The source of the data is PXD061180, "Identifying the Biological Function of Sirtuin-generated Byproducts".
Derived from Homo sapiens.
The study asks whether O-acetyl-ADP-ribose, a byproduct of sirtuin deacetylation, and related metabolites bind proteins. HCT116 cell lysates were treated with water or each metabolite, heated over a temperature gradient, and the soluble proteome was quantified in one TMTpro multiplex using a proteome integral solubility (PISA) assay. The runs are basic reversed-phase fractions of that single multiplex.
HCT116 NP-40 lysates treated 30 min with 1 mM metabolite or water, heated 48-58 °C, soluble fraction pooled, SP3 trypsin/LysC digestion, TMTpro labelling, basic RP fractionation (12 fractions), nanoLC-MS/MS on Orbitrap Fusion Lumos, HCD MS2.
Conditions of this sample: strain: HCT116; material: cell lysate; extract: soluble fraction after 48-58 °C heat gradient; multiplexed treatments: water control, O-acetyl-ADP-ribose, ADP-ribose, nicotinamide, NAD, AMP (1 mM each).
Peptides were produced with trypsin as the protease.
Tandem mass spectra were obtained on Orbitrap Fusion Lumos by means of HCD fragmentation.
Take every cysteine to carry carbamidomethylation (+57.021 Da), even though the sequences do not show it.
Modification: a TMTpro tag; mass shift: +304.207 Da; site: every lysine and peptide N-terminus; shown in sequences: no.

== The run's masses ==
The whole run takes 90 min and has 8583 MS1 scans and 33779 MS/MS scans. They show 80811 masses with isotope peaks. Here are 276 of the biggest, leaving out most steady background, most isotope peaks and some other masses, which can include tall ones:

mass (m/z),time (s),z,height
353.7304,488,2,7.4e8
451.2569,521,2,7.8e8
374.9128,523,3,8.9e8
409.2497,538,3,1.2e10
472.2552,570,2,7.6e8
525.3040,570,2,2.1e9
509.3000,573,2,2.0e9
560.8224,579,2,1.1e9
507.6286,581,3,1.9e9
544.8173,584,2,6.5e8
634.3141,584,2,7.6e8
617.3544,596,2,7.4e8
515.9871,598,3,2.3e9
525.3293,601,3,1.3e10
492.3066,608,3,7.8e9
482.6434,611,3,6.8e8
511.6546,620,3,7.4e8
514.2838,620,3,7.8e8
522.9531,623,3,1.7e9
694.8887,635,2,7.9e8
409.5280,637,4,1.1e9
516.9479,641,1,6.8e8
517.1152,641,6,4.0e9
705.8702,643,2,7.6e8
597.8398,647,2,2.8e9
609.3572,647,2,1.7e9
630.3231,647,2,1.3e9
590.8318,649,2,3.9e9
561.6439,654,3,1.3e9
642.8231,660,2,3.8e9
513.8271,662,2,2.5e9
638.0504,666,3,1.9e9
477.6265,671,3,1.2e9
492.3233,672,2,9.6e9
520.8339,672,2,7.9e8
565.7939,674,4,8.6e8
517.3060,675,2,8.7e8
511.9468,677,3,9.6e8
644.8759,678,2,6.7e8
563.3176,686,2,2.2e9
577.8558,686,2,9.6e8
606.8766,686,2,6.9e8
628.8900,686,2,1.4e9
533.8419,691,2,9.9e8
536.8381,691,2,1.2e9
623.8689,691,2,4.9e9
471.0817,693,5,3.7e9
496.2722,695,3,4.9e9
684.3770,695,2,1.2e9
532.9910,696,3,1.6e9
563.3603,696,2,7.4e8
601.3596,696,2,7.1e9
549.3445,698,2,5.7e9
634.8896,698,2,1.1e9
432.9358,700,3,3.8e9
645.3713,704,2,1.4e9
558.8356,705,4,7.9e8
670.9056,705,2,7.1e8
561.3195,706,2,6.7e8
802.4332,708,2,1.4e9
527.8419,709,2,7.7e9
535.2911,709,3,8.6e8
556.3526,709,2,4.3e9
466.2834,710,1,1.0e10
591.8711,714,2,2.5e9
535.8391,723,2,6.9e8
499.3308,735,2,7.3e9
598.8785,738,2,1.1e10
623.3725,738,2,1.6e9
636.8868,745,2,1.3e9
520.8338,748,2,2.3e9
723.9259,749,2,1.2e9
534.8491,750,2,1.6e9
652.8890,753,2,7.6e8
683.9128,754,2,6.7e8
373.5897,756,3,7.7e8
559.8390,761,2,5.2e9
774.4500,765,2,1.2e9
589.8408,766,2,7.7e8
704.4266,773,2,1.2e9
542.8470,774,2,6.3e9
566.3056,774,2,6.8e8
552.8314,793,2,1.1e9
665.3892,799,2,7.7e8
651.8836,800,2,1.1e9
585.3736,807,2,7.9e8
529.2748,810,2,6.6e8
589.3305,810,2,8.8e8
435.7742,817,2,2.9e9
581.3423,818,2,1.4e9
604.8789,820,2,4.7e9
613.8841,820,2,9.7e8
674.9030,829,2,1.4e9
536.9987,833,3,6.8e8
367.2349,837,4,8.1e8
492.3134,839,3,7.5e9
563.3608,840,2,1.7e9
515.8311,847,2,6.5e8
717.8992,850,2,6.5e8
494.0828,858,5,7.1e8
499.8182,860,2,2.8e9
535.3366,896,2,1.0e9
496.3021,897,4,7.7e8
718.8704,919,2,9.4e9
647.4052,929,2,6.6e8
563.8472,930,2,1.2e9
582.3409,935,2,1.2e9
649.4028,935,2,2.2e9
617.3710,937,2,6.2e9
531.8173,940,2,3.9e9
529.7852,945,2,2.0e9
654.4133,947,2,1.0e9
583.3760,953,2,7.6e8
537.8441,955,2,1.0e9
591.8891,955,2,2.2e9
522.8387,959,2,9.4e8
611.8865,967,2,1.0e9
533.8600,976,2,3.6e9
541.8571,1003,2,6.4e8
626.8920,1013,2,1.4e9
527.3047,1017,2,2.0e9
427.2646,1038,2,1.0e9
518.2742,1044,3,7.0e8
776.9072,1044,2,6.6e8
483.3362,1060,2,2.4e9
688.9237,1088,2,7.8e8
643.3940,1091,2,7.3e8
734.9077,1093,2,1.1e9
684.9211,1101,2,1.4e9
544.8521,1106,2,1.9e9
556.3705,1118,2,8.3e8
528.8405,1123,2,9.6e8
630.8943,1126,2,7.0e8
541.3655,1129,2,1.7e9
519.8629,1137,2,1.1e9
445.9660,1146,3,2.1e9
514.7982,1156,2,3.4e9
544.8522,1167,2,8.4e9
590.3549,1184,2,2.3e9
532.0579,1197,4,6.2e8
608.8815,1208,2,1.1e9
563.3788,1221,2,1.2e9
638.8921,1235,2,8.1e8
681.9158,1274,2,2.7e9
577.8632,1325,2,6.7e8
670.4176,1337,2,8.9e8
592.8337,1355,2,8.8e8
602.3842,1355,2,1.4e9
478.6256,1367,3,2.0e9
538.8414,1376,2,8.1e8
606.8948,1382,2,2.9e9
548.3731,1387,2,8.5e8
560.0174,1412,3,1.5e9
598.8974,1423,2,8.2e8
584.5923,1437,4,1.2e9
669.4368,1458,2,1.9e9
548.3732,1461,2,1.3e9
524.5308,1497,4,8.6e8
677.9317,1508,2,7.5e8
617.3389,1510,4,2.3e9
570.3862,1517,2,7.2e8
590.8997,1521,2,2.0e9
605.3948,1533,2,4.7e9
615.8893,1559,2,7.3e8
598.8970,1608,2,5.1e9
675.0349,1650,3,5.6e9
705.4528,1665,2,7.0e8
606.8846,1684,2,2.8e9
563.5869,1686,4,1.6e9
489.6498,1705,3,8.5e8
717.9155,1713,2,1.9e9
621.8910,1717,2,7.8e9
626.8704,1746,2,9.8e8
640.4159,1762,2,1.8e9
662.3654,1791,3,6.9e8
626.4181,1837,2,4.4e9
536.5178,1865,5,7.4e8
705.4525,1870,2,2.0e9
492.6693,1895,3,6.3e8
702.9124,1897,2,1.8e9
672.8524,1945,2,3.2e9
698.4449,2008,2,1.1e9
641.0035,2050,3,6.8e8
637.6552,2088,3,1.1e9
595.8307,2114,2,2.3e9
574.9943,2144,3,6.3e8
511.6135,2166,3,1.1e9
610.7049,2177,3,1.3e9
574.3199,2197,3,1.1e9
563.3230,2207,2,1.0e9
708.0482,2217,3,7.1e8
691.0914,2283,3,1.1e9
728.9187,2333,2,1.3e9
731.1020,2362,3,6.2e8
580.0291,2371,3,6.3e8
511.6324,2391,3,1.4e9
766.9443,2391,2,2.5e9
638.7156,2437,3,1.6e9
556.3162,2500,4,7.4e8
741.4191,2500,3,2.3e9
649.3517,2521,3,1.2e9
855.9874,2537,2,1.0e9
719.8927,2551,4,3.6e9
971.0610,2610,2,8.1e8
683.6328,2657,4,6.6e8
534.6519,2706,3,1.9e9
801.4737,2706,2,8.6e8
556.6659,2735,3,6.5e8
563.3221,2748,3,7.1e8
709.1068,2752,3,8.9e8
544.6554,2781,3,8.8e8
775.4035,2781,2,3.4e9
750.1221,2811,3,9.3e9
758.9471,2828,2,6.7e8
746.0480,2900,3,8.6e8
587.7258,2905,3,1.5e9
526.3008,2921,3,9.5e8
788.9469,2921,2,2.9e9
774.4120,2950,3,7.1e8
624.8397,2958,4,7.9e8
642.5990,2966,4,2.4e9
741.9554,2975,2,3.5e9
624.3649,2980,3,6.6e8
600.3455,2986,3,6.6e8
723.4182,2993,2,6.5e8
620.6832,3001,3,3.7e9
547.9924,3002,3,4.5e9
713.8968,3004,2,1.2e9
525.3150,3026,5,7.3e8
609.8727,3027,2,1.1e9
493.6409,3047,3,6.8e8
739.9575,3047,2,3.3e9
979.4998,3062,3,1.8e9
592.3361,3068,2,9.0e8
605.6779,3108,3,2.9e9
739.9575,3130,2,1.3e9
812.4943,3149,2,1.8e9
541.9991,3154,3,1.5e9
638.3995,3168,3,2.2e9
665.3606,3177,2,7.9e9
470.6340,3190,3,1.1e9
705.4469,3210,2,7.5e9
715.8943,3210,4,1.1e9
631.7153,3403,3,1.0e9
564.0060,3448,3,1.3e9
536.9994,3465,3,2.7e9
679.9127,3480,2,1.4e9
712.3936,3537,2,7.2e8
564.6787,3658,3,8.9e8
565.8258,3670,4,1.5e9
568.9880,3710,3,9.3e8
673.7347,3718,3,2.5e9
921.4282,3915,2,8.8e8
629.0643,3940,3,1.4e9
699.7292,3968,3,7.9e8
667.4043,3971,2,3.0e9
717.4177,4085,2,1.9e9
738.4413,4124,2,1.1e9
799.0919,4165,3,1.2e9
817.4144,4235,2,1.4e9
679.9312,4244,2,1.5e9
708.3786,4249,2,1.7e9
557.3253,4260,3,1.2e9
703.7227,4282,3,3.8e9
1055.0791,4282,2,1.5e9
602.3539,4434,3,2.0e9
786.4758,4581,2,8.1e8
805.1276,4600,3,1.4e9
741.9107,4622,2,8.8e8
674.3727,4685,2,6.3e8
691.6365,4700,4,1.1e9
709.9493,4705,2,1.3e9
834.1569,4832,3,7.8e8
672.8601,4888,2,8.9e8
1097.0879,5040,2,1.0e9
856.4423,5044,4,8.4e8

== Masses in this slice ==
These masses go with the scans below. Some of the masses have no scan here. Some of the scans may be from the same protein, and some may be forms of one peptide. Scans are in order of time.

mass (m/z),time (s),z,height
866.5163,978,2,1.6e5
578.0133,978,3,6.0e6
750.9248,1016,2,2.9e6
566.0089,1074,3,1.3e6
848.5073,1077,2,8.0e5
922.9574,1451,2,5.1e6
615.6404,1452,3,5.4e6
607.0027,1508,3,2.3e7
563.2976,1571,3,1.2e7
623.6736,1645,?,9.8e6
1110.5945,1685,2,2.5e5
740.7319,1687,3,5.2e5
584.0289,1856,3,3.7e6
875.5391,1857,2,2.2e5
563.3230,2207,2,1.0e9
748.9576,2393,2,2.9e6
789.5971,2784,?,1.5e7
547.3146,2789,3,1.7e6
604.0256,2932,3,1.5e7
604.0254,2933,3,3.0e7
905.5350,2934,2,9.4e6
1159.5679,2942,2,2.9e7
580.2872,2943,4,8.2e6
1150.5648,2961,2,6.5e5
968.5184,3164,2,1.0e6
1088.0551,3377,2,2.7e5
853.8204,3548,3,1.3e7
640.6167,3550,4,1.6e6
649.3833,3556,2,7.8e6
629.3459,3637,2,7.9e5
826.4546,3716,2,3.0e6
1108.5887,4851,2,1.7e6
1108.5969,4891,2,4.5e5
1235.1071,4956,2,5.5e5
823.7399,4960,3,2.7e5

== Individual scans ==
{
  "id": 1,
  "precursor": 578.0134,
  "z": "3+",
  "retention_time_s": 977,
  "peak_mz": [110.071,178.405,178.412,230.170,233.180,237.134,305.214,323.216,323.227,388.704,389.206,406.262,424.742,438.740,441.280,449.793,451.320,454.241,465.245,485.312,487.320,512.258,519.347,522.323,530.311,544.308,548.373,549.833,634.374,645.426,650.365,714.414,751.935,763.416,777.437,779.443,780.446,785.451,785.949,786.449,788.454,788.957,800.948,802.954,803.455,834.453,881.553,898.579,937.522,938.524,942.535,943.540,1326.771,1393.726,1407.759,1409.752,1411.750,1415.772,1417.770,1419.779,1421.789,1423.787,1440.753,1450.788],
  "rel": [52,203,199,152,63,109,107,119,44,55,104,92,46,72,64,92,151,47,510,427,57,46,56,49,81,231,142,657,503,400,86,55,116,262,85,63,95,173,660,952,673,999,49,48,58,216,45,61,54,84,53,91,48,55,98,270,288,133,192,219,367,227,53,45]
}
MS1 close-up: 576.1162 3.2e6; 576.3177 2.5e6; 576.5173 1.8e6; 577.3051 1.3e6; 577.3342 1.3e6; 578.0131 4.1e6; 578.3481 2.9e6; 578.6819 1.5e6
Best hit: TLDEAPRPPK (99%)
From: Misshapen-like kinase 1 (MINK1, Q8N4C8)
Peaks accounted for: 305.21 is cleaved tag, 323.22 is y3(2+), 406.26 is b1, 441.28 is y5-NH3(2+), 449.79 is y5(2+), 451.32 is y1, 454.24 is int EAPR, 485.31 is y6(2+), 519.35 is b2, 544.31 is b7(2+), 548.37 is y2, 549.83 is y7(2+), 634.37 is b3, 645.43 is y3, 763.42 is b4, 834.45 is b5, 881.55 is y5-NH3, 898.58 is y5, 1326.77 is y9

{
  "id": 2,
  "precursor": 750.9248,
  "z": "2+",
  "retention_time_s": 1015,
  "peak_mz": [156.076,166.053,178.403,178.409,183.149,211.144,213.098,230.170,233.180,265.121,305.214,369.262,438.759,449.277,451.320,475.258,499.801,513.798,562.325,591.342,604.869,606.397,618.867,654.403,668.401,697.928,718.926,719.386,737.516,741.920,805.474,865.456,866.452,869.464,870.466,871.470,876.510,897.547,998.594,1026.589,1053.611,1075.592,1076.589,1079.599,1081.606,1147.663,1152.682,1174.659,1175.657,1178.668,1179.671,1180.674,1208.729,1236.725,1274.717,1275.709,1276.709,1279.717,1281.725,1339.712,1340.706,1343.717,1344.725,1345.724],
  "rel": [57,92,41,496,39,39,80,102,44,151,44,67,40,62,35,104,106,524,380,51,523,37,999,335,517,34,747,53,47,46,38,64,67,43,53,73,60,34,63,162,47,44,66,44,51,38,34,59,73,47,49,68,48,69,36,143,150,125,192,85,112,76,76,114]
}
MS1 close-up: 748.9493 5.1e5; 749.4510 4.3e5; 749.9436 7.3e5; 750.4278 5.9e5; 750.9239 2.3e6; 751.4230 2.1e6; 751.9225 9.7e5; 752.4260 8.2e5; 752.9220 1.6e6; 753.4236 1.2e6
Best hit: KCEPIVM[Oxidation] (99%)
From: Coronin-1B (CORO1B, Q9BR76)
Peaks accounted for: 166.05 is y1, 265.12 is y2, 305.21 is cleaved tag, 475.26 is y4, 562.33 is b4(2+), 618.87 is b5(2+), 668.40 is b6(2+), 718.93 is p-CH4SO(2+), 737.52 is b1, 741.92 is p-H2O(2+), 897.55 is b2, 998.59 is a3, 1026.59 is b3, 1208.73 is a5, 1236.73 is b5

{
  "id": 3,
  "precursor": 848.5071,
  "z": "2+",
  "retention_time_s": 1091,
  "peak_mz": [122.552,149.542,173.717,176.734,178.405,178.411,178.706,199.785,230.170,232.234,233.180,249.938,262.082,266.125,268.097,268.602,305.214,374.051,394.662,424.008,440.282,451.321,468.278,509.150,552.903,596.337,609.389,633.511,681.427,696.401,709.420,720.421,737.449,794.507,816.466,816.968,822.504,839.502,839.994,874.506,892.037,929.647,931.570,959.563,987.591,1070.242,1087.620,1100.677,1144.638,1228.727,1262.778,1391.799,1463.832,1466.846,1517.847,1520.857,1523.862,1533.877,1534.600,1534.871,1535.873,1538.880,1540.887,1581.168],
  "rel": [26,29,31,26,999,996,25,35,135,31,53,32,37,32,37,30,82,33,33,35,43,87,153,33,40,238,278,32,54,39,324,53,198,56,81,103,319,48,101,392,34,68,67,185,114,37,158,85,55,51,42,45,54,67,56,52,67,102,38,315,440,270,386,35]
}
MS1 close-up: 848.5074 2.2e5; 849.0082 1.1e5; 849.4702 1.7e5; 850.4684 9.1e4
Best hit: YQLIHQGTK (99%)
From: Glucose-6-phosphate isomerase (GPI, P06744)
Peaks accounted for: 305.21 is cleaved tag, 440.28 is a1, 451.32 is y1, 468.28 is b1, 596.34 is b2, 609.39 is y3, 681.43 is a3, 709.42 is b3, 720.42 is y4-NH3, 737.45 is y4, 794.51 is a4, 822.50 is b4, 839.50 is p-H2O(2+), 839.99 is p-NH3(2+), 874.51 is y5, 931.57 is a5, 959.56 is b5, 987.59 is y6, 1087.62 is b6, 1100.68 is y7, 1144.64 is b7, 1228.73 is y8

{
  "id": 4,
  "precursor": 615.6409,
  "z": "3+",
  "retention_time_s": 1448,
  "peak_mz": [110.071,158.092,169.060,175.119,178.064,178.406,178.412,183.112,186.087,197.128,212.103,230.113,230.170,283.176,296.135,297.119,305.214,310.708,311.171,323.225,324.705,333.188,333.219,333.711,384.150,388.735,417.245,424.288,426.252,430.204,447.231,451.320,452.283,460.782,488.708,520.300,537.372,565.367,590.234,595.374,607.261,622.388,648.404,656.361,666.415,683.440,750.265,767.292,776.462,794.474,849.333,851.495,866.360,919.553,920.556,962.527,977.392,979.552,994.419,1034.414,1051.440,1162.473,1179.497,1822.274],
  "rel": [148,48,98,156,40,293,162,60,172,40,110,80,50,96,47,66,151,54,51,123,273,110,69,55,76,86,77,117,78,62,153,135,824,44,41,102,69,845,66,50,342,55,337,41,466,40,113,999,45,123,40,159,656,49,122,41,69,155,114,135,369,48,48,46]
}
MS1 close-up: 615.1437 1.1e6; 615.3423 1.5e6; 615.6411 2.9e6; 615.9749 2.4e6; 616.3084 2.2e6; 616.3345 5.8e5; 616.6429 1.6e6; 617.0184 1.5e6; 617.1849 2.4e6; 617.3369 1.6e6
Best hit: FLTQGQVCCNGTR (99%)
From: 4-trimethylaminobutyraldehyde dehydrogenase (ALDH9A1, P49189)
Peaks accounted for: 158.09 is y1-NH3, 175.12 is y1, 186.09 is int QG, 212.10 is int TQ-H2O, 230.11 is int TQ, 305.21 is cleaved tag, 333.19 is y3, 384.15 is y6(2+), 424.29 is a1, 430.20 is y4-NH3, 447.23 is y4, 452.28 is b1, 488.71 is y8-H2O(2+), 537.37 is a2, 565.37 is b2, 590.23 is y5-NH3, 607.26 is y5, 648.40 is b3-H2O, 666.42 is b3, 750.27 is y6-NH3, 767.29 is y6, 776.46 is b4-H2O, 794.47 is b4, 849.33 is y7-NH3, 851.50 is b5, 866.36 is y7, 962.53 is b6-NH3, 977.39 is y8-NH3, 979.55 is b6, 994.42 is y8, 1034.41 is y9-NH3, 1051.44 is y9, 1162.47 is y10-NH3, 1179.50 is y10

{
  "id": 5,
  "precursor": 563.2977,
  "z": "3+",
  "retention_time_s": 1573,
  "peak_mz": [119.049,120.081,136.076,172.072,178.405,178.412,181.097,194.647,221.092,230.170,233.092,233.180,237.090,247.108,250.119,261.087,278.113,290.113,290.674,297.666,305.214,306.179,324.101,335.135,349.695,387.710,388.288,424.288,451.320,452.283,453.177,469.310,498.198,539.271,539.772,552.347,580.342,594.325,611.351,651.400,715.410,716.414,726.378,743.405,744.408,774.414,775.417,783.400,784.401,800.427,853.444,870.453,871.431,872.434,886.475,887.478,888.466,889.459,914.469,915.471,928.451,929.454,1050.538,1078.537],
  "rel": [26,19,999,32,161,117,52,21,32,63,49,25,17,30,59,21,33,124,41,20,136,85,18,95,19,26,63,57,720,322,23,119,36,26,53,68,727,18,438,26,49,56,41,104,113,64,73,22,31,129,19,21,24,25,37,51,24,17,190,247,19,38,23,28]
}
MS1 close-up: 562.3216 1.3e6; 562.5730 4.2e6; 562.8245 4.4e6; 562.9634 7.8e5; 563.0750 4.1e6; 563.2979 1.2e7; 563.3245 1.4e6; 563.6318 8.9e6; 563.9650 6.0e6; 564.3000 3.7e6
Best hit: FQYGNYCK (99%)
From: 7SK snRNA methylphosphate capping enzyme (MEPCE, Q7L2J0)
Peaks accounted for: 120.08 is immonium F, 136.08 is immonium Y, 172.07 is int GN, 221.09 is int YG, 250.12 is int NY-CO, 278.11 is int NY, 297.67 is y2-NH3(2+), 305.21 is cleaved tag, 306.18 is y2(2+), 324.10 is int YC, 335.14 is int YGN, 387.71 is y3(2+), 424.29 is a1, 451.32 is y1, 452.28 is b1, 498.20 is int YGNY, 552.35 is a2, 580.34 is b2, 594.33 is y2-NH3, 611.35 is y2, 715.41 is a3, 726.38 is b3-NH3, 743.41 is b3, 774.41 is y3, 783.40 is b4-NH3, 800.43 is b4, 870.45 is y4-H2O, 871.43 is y4-NH3, 872.43 is y4-NH3+i, 886.48 is a5, 914.47 is b5, 928.45 is y5-NH3

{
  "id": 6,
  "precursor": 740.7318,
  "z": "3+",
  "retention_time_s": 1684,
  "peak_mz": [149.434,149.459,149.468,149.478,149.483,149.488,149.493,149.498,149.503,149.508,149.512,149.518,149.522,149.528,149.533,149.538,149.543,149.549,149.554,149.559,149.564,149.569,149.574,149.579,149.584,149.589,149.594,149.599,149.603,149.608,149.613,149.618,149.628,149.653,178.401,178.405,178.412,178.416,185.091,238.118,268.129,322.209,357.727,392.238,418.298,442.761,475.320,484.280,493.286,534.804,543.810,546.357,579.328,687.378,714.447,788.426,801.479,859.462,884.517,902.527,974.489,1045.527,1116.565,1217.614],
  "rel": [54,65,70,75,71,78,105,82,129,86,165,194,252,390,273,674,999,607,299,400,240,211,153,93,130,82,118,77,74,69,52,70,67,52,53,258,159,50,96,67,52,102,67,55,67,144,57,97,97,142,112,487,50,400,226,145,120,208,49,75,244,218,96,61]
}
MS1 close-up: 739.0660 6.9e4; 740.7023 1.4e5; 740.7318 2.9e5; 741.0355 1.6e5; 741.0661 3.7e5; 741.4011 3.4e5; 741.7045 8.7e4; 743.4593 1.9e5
Best hit: LGAPASTTTAADATPSGSLAR (99%)
From: Coronin-1B (CORO1B, Q9BR76)
Peaks accounted for: 418.30 is b1, 475.32 is b2, 546.36 is b3, 687.38 is y7, 714.45 is b5, 788.43 is y8, 801.48 is b6, 859.46 is y9, 884.52 is b7-H2O, 902.53 is b7, 974.49 is y10, 1045.53 is y11, 1116.57 is y12, 1217.61 is y13

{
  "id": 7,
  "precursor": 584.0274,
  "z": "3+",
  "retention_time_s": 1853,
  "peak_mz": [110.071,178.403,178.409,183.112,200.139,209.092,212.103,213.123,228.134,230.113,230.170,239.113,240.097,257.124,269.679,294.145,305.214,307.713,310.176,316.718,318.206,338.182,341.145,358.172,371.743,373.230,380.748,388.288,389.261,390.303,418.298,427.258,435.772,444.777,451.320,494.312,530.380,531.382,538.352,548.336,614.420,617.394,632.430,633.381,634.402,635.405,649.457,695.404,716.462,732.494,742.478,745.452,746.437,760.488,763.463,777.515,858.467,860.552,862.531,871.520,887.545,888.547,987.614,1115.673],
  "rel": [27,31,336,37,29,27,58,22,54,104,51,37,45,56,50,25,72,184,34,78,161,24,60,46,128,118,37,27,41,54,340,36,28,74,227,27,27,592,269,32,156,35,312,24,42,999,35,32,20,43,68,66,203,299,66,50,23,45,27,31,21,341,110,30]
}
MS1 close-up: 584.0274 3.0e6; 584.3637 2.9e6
Best hit: IITQQVQPSK (99%)
From: BRCA2-interacting transcriptional repressor EMSY (EMSY, Q7Z589)
Peaks accounted for: 200.14 is int QV-CO, 212.10 is int TQ-H2O, 228.13 is int QV, 230.11 is int TQ, 257.12 is int QQ, 269.68 is y2(2+), 305.21 is cleaved tag, 318.21 is y3(2+), 358.17 is int TQQ, 373.23 is y4-H2O(2+), 390.30 is a1, 418.30 is b1, 451.32 is y1, 531.38 is b2, 538.35 is y2, 614.42 is b3-H2O, 617.39 is y3-H2O, 632.43 is b3, 635.41 is y3, 732.49 is a4, 742.48 is b4-H2O, 745.45 is y4-H2O, 746.44 is y4-NH3, 760.49 is b4, 763.46 is y4, 860.55 is a5, 862.53 is y5, 871.52 is b5-NH3, 888.55 is b5, 987.61 is b6, 1115.67 is b7

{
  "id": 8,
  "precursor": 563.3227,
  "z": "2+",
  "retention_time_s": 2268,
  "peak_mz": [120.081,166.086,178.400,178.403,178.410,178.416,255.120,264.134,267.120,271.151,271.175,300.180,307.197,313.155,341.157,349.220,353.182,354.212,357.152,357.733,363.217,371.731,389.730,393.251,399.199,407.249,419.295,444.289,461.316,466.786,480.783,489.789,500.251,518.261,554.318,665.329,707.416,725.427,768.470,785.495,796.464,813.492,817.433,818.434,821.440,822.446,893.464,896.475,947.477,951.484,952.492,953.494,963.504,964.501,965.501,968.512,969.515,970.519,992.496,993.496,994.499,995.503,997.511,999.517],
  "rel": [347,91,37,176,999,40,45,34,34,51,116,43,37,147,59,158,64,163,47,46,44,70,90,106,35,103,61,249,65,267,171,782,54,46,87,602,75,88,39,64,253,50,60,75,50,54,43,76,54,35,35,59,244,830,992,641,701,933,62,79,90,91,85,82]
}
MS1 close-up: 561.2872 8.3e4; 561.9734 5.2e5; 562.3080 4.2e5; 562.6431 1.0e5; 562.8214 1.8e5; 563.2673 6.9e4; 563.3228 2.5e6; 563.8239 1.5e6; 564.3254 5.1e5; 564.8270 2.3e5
Best hit: RPPSAFF (80%)
From: High mobility group protein B1 (HMGB1, P09429) (or a close relative), if the peptide is right
Peaks accounted for: 120.08 is immonium F, 166.09 is y1, 313.16 is y2, 363.22 is b4-NH3(2+), 371.73 is b4(2+), 407.25 is b5(2+), 461.32 is b1, 480.78 is b6(2+), 554.32 is p-H2O(2+), 665.33 is y6, 725.43 is b4-NH3, 785.50 is a5, 796.46 is b5-NH3, 813.49 is b5

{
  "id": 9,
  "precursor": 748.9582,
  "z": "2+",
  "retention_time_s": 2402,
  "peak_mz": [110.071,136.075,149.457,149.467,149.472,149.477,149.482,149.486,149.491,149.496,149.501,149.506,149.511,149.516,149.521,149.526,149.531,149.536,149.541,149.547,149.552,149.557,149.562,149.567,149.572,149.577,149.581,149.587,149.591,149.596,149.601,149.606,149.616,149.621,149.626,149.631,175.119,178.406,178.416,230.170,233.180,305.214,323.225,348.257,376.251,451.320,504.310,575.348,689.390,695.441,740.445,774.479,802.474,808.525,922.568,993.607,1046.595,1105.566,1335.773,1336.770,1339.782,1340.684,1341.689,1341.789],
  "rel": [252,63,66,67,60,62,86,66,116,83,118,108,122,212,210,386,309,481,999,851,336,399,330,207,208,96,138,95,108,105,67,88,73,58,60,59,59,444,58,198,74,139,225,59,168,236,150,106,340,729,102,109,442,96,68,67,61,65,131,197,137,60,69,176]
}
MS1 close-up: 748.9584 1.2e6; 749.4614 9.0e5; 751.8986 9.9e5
Best hit: AQANLPFK (99%)
From: Ras and Rab interactor-like protein (RINL, Q6ZS11)
Peaks accounted for: 305.21 is cleaved tag, 348.26 is a1, 376.25 is b1, 451.32 is y1, 504.31 is b2, 575.35 is b3, 689.39 is b4, 695.44 is y3, 740.45 is p-NH3(2+), 774.48 is a5, 802.47 is b5, 808.53 is y4, 922.57 is y5, 993.61 is y6, 1046.60 is b7

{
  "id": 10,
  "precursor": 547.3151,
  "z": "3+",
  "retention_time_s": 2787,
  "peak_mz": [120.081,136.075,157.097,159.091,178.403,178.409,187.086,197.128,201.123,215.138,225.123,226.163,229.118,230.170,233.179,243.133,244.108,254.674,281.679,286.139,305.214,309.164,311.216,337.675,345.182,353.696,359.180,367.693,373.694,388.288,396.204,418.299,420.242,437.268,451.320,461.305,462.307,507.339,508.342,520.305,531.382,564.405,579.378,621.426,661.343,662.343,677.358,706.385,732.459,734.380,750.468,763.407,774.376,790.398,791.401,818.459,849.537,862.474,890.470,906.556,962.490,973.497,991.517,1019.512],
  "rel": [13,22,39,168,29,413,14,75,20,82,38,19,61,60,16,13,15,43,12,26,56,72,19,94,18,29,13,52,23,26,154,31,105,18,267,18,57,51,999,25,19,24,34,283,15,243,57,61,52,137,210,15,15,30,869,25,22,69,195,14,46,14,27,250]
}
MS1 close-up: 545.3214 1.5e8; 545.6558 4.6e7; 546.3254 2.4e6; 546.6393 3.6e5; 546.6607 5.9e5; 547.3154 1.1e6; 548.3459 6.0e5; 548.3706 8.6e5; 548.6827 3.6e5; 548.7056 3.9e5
Best hit: DQWGVELGK (99%)
From: Glucose-6-phosphate isomerase (GPI, P06744)
Peaks accounted for: 157.10 is int GV, 159.09 is immonium W, 201.12 is int VE-CO, 215.14 is int EL-CO, 225.12 is int EL-H2O, 226.16 is y1(2+), 229.12 is int VE, 243.13 is int EL, 244.11 is int WG, 254.67 is y2(2+), 286.14 is int GVE, 305.21 is cleaved tag, 311.22 is y3(2+), 420.24 is b1, 451.32 is y1, 508.34 is y2, 520.31 is a2, 621.43 is y3, 706.39 is a3, 732.46 is y4-H2O, 734.38 is b3, 750.47 is y4, 763.41 is a4, 774.38 is b4-NH3, 791.40 is b4, 849.54 is y5, 862.47 is a5, 890.47 is b5, 906.56 is y6, 991.52 is a6, 1019.51 is b6

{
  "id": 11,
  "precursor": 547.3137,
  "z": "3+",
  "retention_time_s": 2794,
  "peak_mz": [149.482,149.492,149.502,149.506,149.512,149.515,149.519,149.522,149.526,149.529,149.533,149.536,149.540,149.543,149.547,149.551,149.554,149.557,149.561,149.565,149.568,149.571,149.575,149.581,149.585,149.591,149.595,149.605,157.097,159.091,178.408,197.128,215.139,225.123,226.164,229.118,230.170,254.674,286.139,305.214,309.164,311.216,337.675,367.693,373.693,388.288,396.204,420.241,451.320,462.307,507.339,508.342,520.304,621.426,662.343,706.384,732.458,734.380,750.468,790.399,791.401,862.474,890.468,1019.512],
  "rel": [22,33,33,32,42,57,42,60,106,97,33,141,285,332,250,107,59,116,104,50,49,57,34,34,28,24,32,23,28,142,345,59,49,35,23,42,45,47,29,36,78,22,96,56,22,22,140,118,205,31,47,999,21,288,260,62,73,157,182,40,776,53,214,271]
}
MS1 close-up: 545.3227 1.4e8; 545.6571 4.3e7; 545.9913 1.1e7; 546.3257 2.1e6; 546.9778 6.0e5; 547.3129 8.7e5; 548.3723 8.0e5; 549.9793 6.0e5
Same precursor as scan 10 and at about the same time. Shared peaks include that scan's b6, y1, y1(2+), y2, y2(2+), y3, y3(2+) and y4.
Best hit: DQWGVELGK (99%)
From: Glucose-6-phosphate isomerase (GPI, P06744)
Peaks accounted for: 157.10 is int GV, 159.09 is immonium W, 226.16 is y1(2+), 229.12 is int VE, 254.67 is y2(2+), 286.14 is int GVE, 305.21 is cleaved tag, 311.22 is y3(2+), 420.24 is b1, 451.32 is y1, 508.34 is y2, 520.30 is a2, 621.43 is y3, 706.38 is a3, 732.46 is y4-H2O, 734.38 is b3, 750.47 is y4, 791.40 is b4, 862.47 is a5, 890.47 is b5, 1019.51 is b6

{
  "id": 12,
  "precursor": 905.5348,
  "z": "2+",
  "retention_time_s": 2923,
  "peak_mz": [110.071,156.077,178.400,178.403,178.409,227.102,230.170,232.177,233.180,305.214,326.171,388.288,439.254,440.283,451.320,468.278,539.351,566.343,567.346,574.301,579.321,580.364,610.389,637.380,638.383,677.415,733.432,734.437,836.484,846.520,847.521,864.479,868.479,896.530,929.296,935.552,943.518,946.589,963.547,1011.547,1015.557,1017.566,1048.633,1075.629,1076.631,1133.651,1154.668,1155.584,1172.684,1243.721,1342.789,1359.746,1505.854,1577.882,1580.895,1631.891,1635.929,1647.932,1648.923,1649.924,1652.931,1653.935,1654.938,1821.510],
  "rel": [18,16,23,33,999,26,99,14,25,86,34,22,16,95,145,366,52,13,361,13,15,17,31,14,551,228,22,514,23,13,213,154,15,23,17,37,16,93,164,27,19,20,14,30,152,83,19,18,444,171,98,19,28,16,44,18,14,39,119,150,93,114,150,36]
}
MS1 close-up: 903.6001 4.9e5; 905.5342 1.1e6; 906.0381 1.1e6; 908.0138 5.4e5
Best hit: YVAPEVLGPEK (99%)
From: MAP kinase-activated protein kinase 2 (MAPKAPK2, P49137) (or a close relative)
Peaks accounted for: 227.10 is int PE, 305.21 is cleaved tag, 326.17 is int PEV, 439.25 is int PEVL, 440.28 is a1, 451.32 is y1, 468.28 is b1, 539.35 is a2, 567.35 is b2, 580.36 is y2, 610.39 is a3, 638.38 is b3, 677.42 is y3, 734.44 is y4, 836.48 is a5, 847.52 is y5, 864.48 is b5, 896.53 is p-H2O(2+), 935.55 is a6, 946.59 is y6, 963.55 is b6, 1048.63 is a7, 1075.63 is y7, 1076.63 is b7, 1133.65 is b8, 1154.67 is y8-H2O, 1172.68 is y8, 1243.72 is y9, 1342.79 is y10, 1359.75 is b10

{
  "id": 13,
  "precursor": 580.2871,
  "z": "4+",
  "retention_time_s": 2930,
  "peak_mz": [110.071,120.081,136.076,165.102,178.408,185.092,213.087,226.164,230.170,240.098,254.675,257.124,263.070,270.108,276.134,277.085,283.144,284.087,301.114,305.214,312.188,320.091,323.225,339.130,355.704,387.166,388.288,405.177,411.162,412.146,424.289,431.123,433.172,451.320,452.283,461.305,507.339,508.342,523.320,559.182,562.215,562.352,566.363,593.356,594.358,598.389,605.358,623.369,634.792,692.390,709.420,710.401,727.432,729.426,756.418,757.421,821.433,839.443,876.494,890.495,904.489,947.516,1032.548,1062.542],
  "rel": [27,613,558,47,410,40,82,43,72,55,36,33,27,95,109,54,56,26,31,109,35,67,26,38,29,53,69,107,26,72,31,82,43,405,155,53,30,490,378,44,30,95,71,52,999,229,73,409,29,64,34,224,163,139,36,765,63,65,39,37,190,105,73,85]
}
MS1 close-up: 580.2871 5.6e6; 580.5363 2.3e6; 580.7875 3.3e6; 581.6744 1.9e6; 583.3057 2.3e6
Best hit: FAAYFQQGDM[Oxidation]ESN[Deamidated]GK (99%)
From: Glucose-6-phosphate isomerase (GPI, P06744)
Peaks accounted for: 120.08 is immonium F, 136.08 is immonium Y, 226.16 is y1(2+), 254.68 is y2(2+), 257.12 is int QQ, 263.07 is int DM[Oxidation], 276.13 is int FQ, 277.09 is int M[Oxidation]E, 301.11 is int QGD, 305.21 is cleaved tag, 312.19 is y3(2+), 320.09 is int GDM[Oxidation], 355.70 is y4(2+), 424.29 is a1, 451.32 is y1, 452.28 is b1, 508.34 is y2, 523.32 is b2, 566.36 is a3, 594.36 is b3, 605.36 is y3-H2O, 623.37 is y3, 634.79 is y9-H2O(2+), 692.39 is y4-H2O, 710.40 is y4, 729.43 is a4, 757.42 is b4, 821.43 is y5-H2O, 839.44 is y5, 876.49 is a5, 904.49 is b5, 1032.55 is b6

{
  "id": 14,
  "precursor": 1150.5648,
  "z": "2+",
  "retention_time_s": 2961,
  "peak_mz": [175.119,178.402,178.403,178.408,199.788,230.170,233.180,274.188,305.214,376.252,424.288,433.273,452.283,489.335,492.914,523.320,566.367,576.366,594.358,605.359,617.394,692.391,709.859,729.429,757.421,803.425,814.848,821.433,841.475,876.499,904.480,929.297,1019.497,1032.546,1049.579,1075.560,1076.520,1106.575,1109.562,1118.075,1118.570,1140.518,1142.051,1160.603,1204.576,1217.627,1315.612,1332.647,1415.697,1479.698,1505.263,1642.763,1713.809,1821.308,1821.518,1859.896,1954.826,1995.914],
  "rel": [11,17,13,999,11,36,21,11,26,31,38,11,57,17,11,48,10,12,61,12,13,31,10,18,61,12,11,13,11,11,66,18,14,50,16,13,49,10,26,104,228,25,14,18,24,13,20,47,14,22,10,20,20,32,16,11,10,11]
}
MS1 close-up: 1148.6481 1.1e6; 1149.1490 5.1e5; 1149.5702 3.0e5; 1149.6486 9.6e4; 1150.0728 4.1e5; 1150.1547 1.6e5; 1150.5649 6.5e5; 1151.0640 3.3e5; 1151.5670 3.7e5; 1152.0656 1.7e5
Against scan 13, the neutral mass is about 18.00 Da lighter. The peaks in common include scan 13's b1, b2, b3, b4 and b6. Moved by the same mass: scan 13's y3 to 605.36, y4 to 692.39, y5 to 821.43.
Best hit: FAAYFQQGDM[Oxidation]ESN[Ammonia-loss]GK (75%)
From: Glucose-6-phosphate isomerase (GPI, P06744), if the peptide is right
Peaks accounted for: 305.21 is cleaved tag, 424.29 is a1, 452.28 is b1, 523.32 is b2, 566.37 is a3, 594.36 is b3, 605.36 is y3, 692.39 is y4, 729.43 is a4, 757.42 is b4, 803.43 is y5-H2O, 821.43 is y5, 1019.50 is y7-CH4SO, 1032.55 is b6, 1076.52 is y8-CH4SO, 1118.57 is p-CH4SO(2+), 1140.52 is y8, 1142.05 is p-NH3(2+), 1160.60 is b7, 1204.58 is y9-CH4SO, 1217.63 is b8, 1332.65 is b9, 1415.70 is b10-CH4SO, 1479.70 is b10, 1642.76 is y12-CH4SO, 1713.81 is y13-CH4SO

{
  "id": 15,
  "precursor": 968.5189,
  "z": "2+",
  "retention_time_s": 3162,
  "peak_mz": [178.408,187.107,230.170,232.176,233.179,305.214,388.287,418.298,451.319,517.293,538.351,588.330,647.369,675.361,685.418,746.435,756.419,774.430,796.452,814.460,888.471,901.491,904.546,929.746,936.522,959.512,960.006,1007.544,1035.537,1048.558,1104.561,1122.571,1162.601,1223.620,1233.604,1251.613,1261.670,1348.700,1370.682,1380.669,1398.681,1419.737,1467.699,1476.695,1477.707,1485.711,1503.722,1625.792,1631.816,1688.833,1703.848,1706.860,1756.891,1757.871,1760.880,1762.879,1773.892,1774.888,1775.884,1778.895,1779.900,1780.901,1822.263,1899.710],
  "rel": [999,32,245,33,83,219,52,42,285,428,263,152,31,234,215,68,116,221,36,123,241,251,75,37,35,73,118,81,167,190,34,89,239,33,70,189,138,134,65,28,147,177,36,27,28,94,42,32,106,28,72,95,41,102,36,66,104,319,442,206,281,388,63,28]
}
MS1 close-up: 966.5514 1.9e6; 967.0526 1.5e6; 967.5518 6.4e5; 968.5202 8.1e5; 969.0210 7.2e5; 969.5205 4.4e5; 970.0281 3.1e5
Best hit: PDASVNFSEFSK (99%)
From: High mobility group protein B1 (HMGB1, P09429)
Peaks accounted for: 187.11 is int SV, 305.21 is cleaved tag, 451.32 is y1, 517.29 is b2, 538.35 is y2, 588.33 is b3, 647.37 is a4, 675.36 is b4, 685.42 is y3, 746.44 is a5, 756.42 is b5-H2O, 774.43 is b5, 796.45 is y4-H2O, 814.46 is y4, 888.47 is b6, 901.49 is y5, 959.51 is p-H2O(2+), 960.01 is p-NH3(2+), 1007.54 is a7, 1035.54 is b7, 1048.56 is y6, 1104.56 is b8-H2O, 1122.57 is b8, 1162.60 is y7, 1223.62 is a9, 1233.60 is b9-H2O, 1251.61 is b9, 1261.67 is y8, 1348.70 is y9, 1370.68 is a10, 1380.67 is b10-H2O, 1398.68 is b10, 1419.74 is y10, 1467.70 is b11-H2O, 1485.71 is b11

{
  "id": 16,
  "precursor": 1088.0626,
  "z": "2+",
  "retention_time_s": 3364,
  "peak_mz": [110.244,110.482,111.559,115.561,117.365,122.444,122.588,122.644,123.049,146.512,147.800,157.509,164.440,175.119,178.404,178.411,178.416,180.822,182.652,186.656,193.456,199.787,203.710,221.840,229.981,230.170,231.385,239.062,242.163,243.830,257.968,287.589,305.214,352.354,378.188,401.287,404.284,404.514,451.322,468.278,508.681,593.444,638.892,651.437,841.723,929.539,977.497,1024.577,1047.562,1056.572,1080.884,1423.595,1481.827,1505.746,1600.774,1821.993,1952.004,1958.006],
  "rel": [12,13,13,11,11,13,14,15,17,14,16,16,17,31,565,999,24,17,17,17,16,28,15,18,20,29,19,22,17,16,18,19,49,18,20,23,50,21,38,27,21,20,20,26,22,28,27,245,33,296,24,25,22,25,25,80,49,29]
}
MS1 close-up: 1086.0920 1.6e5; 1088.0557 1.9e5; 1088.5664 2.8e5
Best hit: no confident match

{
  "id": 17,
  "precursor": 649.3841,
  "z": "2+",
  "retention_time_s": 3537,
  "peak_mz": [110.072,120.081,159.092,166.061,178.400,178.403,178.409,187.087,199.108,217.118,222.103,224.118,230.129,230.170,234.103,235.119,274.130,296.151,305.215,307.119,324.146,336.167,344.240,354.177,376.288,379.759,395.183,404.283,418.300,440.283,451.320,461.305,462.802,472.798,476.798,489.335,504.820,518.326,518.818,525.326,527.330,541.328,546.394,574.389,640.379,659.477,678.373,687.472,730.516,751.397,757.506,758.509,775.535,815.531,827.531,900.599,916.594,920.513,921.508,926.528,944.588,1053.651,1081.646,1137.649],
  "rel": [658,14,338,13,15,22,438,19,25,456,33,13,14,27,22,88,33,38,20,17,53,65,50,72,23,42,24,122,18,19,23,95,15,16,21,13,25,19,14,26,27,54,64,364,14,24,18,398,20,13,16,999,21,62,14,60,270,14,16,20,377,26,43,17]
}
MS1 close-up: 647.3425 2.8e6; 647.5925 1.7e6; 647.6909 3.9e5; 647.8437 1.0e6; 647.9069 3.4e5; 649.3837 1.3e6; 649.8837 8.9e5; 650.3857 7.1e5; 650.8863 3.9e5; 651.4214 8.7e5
Best hit: VGIIAWHPT (99%)
From: Coronin-1B (CORO1B, Q9BR76)
Peaks accounted for: 110.07 is immonium H, 159.09 is immonium W, 199.11 is y2-H2O, 217.12 is y2, 235.12 is int HP, 296.15 is int WH-CO, 305.22 is cleaved tag, 324.15 is int WH, 336.17 is y3-H2O, 354.18 is y3, 376.29 is a1, 395.18 is int AWH, 404.28 is b1, 461.31 is b2, 541.33 is b7(2+), 546.39 is a3, 574.39 is b3, 640.38 is p-H2O(2+), 659.48 is a4, 687.47 is b4, 730.52 is a5, 758.51 is b5, 916.59 is a6, 944.59 is b6, 1053.65 is a7, 1081.65 is b7

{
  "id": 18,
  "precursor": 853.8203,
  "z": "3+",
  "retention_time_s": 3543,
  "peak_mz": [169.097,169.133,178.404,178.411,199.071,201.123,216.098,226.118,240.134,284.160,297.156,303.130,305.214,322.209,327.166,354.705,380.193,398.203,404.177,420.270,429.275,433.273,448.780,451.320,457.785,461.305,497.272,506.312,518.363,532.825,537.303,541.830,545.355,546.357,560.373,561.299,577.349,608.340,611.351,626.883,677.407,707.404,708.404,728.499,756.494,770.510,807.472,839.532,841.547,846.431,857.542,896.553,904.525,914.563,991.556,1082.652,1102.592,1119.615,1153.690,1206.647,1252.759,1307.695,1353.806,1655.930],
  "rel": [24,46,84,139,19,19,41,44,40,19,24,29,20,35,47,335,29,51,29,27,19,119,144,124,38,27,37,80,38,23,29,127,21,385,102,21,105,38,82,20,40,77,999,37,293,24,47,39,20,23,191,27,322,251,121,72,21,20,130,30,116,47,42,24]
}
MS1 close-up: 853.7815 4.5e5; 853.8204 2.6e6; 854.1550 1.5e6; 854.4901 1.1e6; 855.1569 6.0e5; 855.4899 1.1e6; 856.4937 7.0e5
Best hit: QIPITGPAAVTSQSPVPCK (99%)
From: Regulator of MON1-CCZ1 complex (RMC1, Q96DM3)
Peaks accounted for: 169.10 is int PA, 201.12 is int VT, 216.10 is int SQ, 226.12 is int GPA, 240.13 is int PAA, 284.16 is int SPV, 297.16 is int GPAA, 303.13 is int SQS, 305.21 is cleaved tag, 327.17 is int TGPA, 354.71 is y3(2+), 404.18 is int TSQS, 433.27 is b1, 451.32 is y1, 518.36 is a2, 537.30 is int PITGPA, 546.36 is b2, 611.35 is y2, 708.40 is y3, 728.50 is a4, 756.49 is b4, 807.47 is y4, 839.53 is b5-H2O, 857.54 is b5, 896.55 is b6-H2O, 904.53 is y5, 914.56 is b6, 991.56 is y6, 1082.65 is b8, 1102.59 is y7-NH3, 1119.62 is y7, 1153.69 is b9, 1206.65 is y8, 1252.76 is b10, 1307.70 is y9, 1353.81 is b11, 1655.93 is b14

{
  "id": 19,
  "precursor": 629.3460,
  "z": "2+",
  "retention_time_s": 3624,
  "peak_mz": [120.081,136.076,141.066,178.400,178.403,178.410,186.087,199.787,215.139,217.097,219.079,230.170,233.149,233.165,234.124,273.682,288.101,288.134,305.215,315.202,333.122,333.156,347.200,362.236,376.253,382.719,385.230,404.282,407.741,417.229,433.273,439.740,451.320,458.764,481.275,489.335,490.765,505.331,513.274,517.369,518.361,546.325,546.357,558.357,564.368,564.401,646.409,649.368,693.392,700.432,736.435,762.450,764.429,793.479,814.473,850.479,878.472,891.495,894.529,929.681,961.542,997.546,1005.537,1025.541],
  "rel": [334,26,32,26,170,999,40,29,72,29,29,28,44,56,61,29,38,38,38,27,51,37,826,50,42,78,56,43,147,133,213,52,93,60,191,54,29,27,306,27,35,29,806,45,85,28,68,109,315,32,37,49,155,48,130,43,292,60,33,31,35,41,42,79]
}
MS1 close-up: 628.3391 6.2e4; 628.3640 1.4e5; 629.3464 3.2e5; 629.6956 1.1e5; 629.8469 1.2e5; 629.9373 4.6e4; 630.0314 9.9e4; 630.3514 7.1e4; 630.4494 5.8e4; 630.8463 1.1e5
Best hit: GALM[Oxidation]ANFLT (99%)
From: 4-trimethylaminobutyraldehyde dehydrogenase (ALDH9A1, P49189)
Peaks accounted for: 120.08 is immonium F, 215.14 is y2-H2O, 233.15 is y2, 305.22 is cleaved tag, 333.12 is int M[Oxidation]AN, 333.16 is int ANF, 362.24 is b1, 433.27 is b2, 518.36 is a3, 546.36 is b3, 693.39 is b4, 700.43 is b5-CH4SO, 736.44 is a5, 764.43 is b5, 814.47 is b6-CH4SO, 850.48 is a6, 878.47 is b6, 961.54 is b7-CH4SO, 997.55 is a7, 1025.54 is b7

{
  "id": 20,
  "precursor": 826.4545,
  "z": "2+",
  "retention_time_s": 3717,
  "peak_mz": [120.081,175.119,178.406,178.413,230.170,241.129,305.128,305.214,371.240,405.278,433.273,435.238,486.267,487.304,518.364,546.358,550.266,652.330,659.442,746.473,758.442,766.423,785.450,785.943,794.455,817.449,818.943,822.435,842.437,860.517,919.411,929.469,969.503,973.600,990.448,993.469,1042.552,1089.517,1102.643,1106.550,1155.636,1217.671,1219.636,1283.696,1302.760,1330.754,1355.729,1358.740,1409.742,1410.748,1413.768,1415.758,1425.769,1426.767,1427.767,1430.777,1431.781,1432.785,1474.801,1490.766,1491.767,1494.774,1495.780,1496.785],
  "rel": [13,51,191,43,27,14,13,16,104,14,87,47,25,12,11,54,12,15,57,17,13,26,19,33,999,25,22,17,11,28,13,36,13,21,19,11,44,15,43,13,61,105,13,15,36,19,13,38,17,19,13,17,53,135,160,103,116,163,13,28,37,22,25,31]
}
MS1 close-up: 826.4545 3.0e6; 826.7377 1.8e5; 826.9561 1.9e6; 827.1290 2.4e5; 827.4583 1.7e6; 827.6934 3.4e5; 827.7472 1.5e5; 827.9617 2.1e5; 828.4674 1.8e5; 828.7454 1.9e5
Best hit: QLLSNLEDIM[Oxidation]R (99%)
From: Adhesion G protein-coupled receptor E5 (ADGRE5, P48960)
Peaks accounted for: 175.12 is y1, 305.13 is y2-NH3, 305.21 is cleaved tag, 371.24 is y3-CH4SO, 405.28 is a1, 433.27 is b1, 435.24 is y3, 486.27 is y4-CH4SO, 518.36 is a2, 546.36 is b2, 550.27 is y4, 659.44 is b3, 746.47 is b4, 794.46 is p-CH4SO(2+), 817.45 is p-H2O(2+), 842.44 is y7-CH4SO, 860.52 is b5, 929.47 is y8-CH4SO, 973.60 is b6, 993.47 is y8, 1042.55 is y9-CH4SO, 1089.52 is y9-NH3, 1102.64 is b7, 1106.55 is y9, 1155.64 is y10-CH4SO, 1217.67 is b8, 1219.64 is y10, 1302.76 is a9, 1330.75 is b9

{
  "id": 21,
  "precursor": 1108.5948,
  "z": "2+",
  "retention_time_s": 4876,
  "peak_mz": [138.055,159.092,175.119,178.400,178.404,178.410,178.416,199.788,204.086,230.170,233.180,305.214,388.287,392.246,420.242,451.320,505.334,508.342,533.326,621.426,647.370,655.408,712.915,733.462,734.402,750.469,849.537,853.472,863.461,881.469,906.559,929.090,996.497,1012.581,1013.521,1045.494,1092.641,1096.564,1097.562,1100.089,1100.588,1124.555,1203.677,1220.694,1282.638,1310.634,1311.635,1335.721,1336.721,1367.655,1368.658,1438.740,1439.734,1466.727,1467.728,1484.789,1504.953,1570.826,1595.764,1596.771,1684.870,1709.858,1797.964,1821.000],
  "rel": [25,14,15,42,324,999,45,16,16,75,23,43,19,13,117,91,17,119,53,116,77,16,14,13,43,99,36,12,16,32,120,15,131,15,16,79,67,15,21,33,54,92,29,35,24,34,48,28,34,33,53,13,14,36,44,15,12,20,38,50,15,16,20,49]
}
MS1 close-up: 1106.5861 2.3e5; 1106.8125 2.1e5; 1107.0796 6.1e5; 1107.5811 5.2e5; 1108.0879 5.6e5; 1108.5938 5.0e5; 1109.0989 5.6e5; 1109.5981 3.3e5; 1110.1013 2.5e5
Compared with scan 10, the neutral mass is about 576.25 Da heavier. Shared peaks include that scan's b1, y1, y2, y3, y4, y5 and y6. Moved by the same mass: scan 10's b3 to 1310.63 (b8 here), b4 to 1367.66 (b9 here), b5 to 1466.73 (b10 here), b6 to 1595.76 (b11 here).
Best hit: DINSFDQWGVELGK (99%)
From: Glucose-6-phosphate isomerase (GPI, P06744)
Peaks accounted for: 159.09 is immonium W, 305.21 is cleaved tag, 392.25 is a1, 420.24 is b1, 451.32 is y1, 505.33 is a2, 508.34 is y2, 533.33 is b2, 621.43 is y3, 647.37 is b3, 734.40 is b4, 750.47 is y4, 849.54 is y5, 853.47 is a5, 863.46 is b5-H2O, 881.47 is b5, 906.56 is y6, 996.50 is b6, 1092.64 is y7, 1096.56 is a7, 1100.09 is p-NH3(2+), 1100.59 is p-NH3(2+)+i, 1124.56 is b7, 1203.68 is y8-NH3, 1220.69 is y8, 1282.64 is a8, 1310.63 is b8, 1311.64 is b8+i, 1335.72 is y9, 1336.72 is y9+i, 1367.66 is b9, 1368.66 is b9+i, 1466.73 is b10, 1467.73 is b10+i, 1595.76 is b11, 1596.77 is b11+i

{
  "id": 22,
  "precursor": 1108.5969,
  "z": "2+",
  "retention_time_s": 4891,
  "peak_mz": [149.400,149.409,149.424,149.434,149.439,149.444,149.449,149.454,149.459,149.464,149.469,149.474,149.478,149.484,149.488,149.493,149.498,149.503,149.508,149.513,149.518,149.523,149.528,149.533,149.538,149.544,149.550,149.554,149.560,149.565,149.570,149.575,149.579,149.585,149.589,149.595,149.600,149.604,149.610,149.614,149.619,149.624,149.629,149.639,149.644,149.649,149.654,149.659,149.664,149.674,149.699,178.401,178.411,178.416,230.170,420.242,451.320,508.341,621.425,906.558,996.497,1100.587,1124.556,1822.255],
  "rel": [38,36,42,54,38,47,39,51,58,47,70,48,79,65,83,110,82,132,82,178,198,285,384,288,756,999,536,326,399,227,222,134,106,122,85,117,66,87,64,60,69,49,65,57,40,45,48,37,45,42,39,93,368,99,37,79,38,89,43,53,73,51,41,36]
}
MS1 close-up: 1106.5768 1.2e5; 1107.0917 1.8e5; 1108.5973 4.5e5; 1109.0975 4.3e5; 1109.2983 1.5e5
Same precursor as scan 21 and at about the same time. Shared peaks include that scan's b1, b6, b7, y1, y2, y3 and y6.
Best hit: DINSFDQWGVELGK (75%)
From: Glucose-6-phosphate isomerase (GPI, P06744), if the peptide is right
Peaks accounted for: 420.24 is b1, 451.32 is y1, 508.34 is y2, 621.43 is y3, 906.56 is y6, 996.50 is b6, 1124.56 is b7

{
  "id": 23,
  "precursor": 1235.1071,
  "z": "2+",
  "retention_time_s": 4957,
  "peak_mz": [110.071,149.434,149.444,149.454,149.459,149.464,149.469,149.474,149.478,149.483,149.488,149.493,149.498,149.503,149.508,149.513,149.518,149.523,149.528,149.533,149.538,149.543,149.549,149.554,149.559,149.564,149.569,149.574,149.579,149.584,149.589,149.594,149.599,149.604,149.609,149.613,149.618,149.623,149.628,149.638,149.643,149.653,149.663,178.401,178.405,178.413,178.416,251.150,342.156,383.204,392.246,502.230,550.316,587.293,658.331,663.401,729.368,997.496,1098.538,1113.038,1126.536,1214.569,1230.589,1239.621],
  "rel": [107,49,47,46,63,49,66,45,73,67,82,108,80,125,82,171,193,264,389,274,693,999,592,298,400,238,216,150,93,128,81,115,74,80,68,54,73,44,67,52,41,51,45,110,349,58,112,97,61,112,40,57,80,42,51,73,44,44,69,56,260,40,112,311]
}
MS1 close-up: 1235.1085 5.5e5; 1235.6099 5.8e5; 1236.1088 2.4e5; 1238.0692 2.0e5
Best hit: SGTICSSELPGAFEAAGFHLN (90%)
From: Calpain small subunit 1 (CAPNS1, P04632)
Peaks accounted for: 110.07 is immonium H, 383.20 is y3, 392.25 is b1, 550.32 is b3, 587.29 is y5, 658.33 is y6, 663.40 is b4, 729.37 is y7, 997.50 is b7, 1098.54 is a8, 1126.54 is b8, 1230.59 is y12, 1239.62 is b9

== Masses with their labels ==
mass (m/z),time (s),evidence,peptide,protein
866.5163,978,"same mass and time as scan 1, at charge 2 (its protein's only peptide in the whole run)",TLDEAPRPPK,MINK1 (rests on one peptide)
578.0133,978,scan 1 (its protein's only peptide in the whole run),TLDEAPRPPK,MINK1 (rests on one peptide)
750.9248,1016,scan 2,KCEPIVM[Oxidation],CORO1B
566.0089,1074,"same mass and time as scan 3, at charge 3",YQLIHQGTK,GPI
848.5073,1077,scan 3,YQLIHQGTK,GPI
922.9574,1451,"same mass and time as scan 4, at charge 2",FLTQGQVCCNGTR,ALDH9A1
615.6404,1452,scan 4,FLTQGQVCCNGTR,ALDH9A1
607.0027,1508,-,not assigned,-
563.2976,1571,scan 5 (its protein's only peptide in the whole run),FQYGNYCK,MEPCE (rests on one peptide)
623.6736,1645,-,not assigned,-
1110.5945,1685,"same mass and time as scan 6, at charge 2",LGAPASTTTAADATPSGSLAR,CORO1B
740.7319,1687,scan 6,LGAPASTTTAADATPSGSLAR,CORO1B
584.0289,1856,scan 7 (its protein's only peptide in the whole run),IITQQVQPSK,EMSY (rests on one peptide)
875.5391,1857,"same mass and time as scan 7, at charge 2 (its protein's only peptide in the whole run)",IITQQVQPSK,EMSY (rests on one peptide)
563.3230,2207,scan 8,RPPSAFF (uncertain),"HMGB1 (or a close relative), if the peptide is right"
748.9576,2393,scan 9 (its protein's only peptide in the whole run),AQANLPFK,RINL (rests on one peptide)
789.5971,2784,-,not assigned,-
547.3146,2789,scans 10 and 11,DQWGVELGK,GPI
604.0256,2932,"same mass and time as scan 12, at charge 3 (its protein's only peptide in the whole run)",YVAPEVLGPEK,MAPKAPK2 (or a close relative) (rests on one peptide)
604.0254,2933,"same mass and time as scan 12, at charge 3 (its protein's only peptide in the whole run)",YVAPEVLGPEK,MAPKAPK2 (or a close relative) (rests on one peptide)
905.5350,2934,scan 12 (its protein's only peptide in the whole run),YVAPEVLGPEK,MAPKAPK2 (or a close relative) (rests on one peptide)
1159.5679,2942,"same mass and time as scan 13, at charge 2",FAAYFQQGDM[Oxidation]ESN[Deamidated]GK,GPI
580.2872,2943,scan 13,FAAYFQQGDM[Oxidation]ESN[Deamidated]GK,GPI
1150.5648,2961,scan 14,FAAYFQQGDM[Oxidation]ESN[Ammonia-loss]GK (uncertain),"GPI, if the peptide is right"
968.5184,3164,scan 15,PDASVNFSEFSK,HMGB1
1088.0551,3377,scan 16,not assigned,-
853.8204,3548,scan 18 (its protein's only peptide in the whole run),QIPITGPAAVTSQSPVPCK,RMC1 (rests on one peptide)
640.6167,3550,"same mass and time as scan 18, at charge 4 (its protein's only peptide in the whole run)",QIPITGPAAVTSQSPVPCK,RMC1 (rests on one peptide)
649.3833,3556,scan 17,VGIIAWHPT,CORO1B
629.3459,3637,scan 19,GALM[Oxidation]ANFLT,ALDH9A1
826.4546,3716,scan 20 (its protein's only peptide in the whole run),QLLSNLEDIM[Oxidation]R,ADGRE5 (rests on one peptide)
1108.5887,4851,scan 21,DINSFDQWGVELGK,GPI
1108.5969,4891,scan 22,DINSFDQWGVELGK (uncertain),"GPI, if the peptide is right"
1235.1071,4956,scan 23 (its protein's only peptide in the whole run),SGTICSSELPGAFEAAGFHLN,CAPNS1 (rests on one peptide)
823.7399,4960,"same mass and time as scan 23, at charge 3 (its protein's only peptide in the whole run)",SGTICSSELPGAFEAAGFHLN,CAPNS1 (rests on one peptide)

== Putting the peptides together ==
- Scans 2, 6 and 17: 3 peptides of Coronin-1B (CORO1B, Q9BR76). These scans cover residues 135-143, 344-350 and 426-446 of its 489 residues.
- Scans 3, 10, 11, 13 and 21: 4 peptides of Glucose-6-phosphate isomerase (GPI, P06744). These scans cover residues 348-362, 392-400 and 506-519 of its 558 residues. Scans 14 and 22 may belong here too.
- Scans 4 and 19: 2 peptides of 4-trimethylaminobutyraldehyde dehydrogenase (ALDH9A1, P49189). These scans cover residues 275-293 of its 494 residues.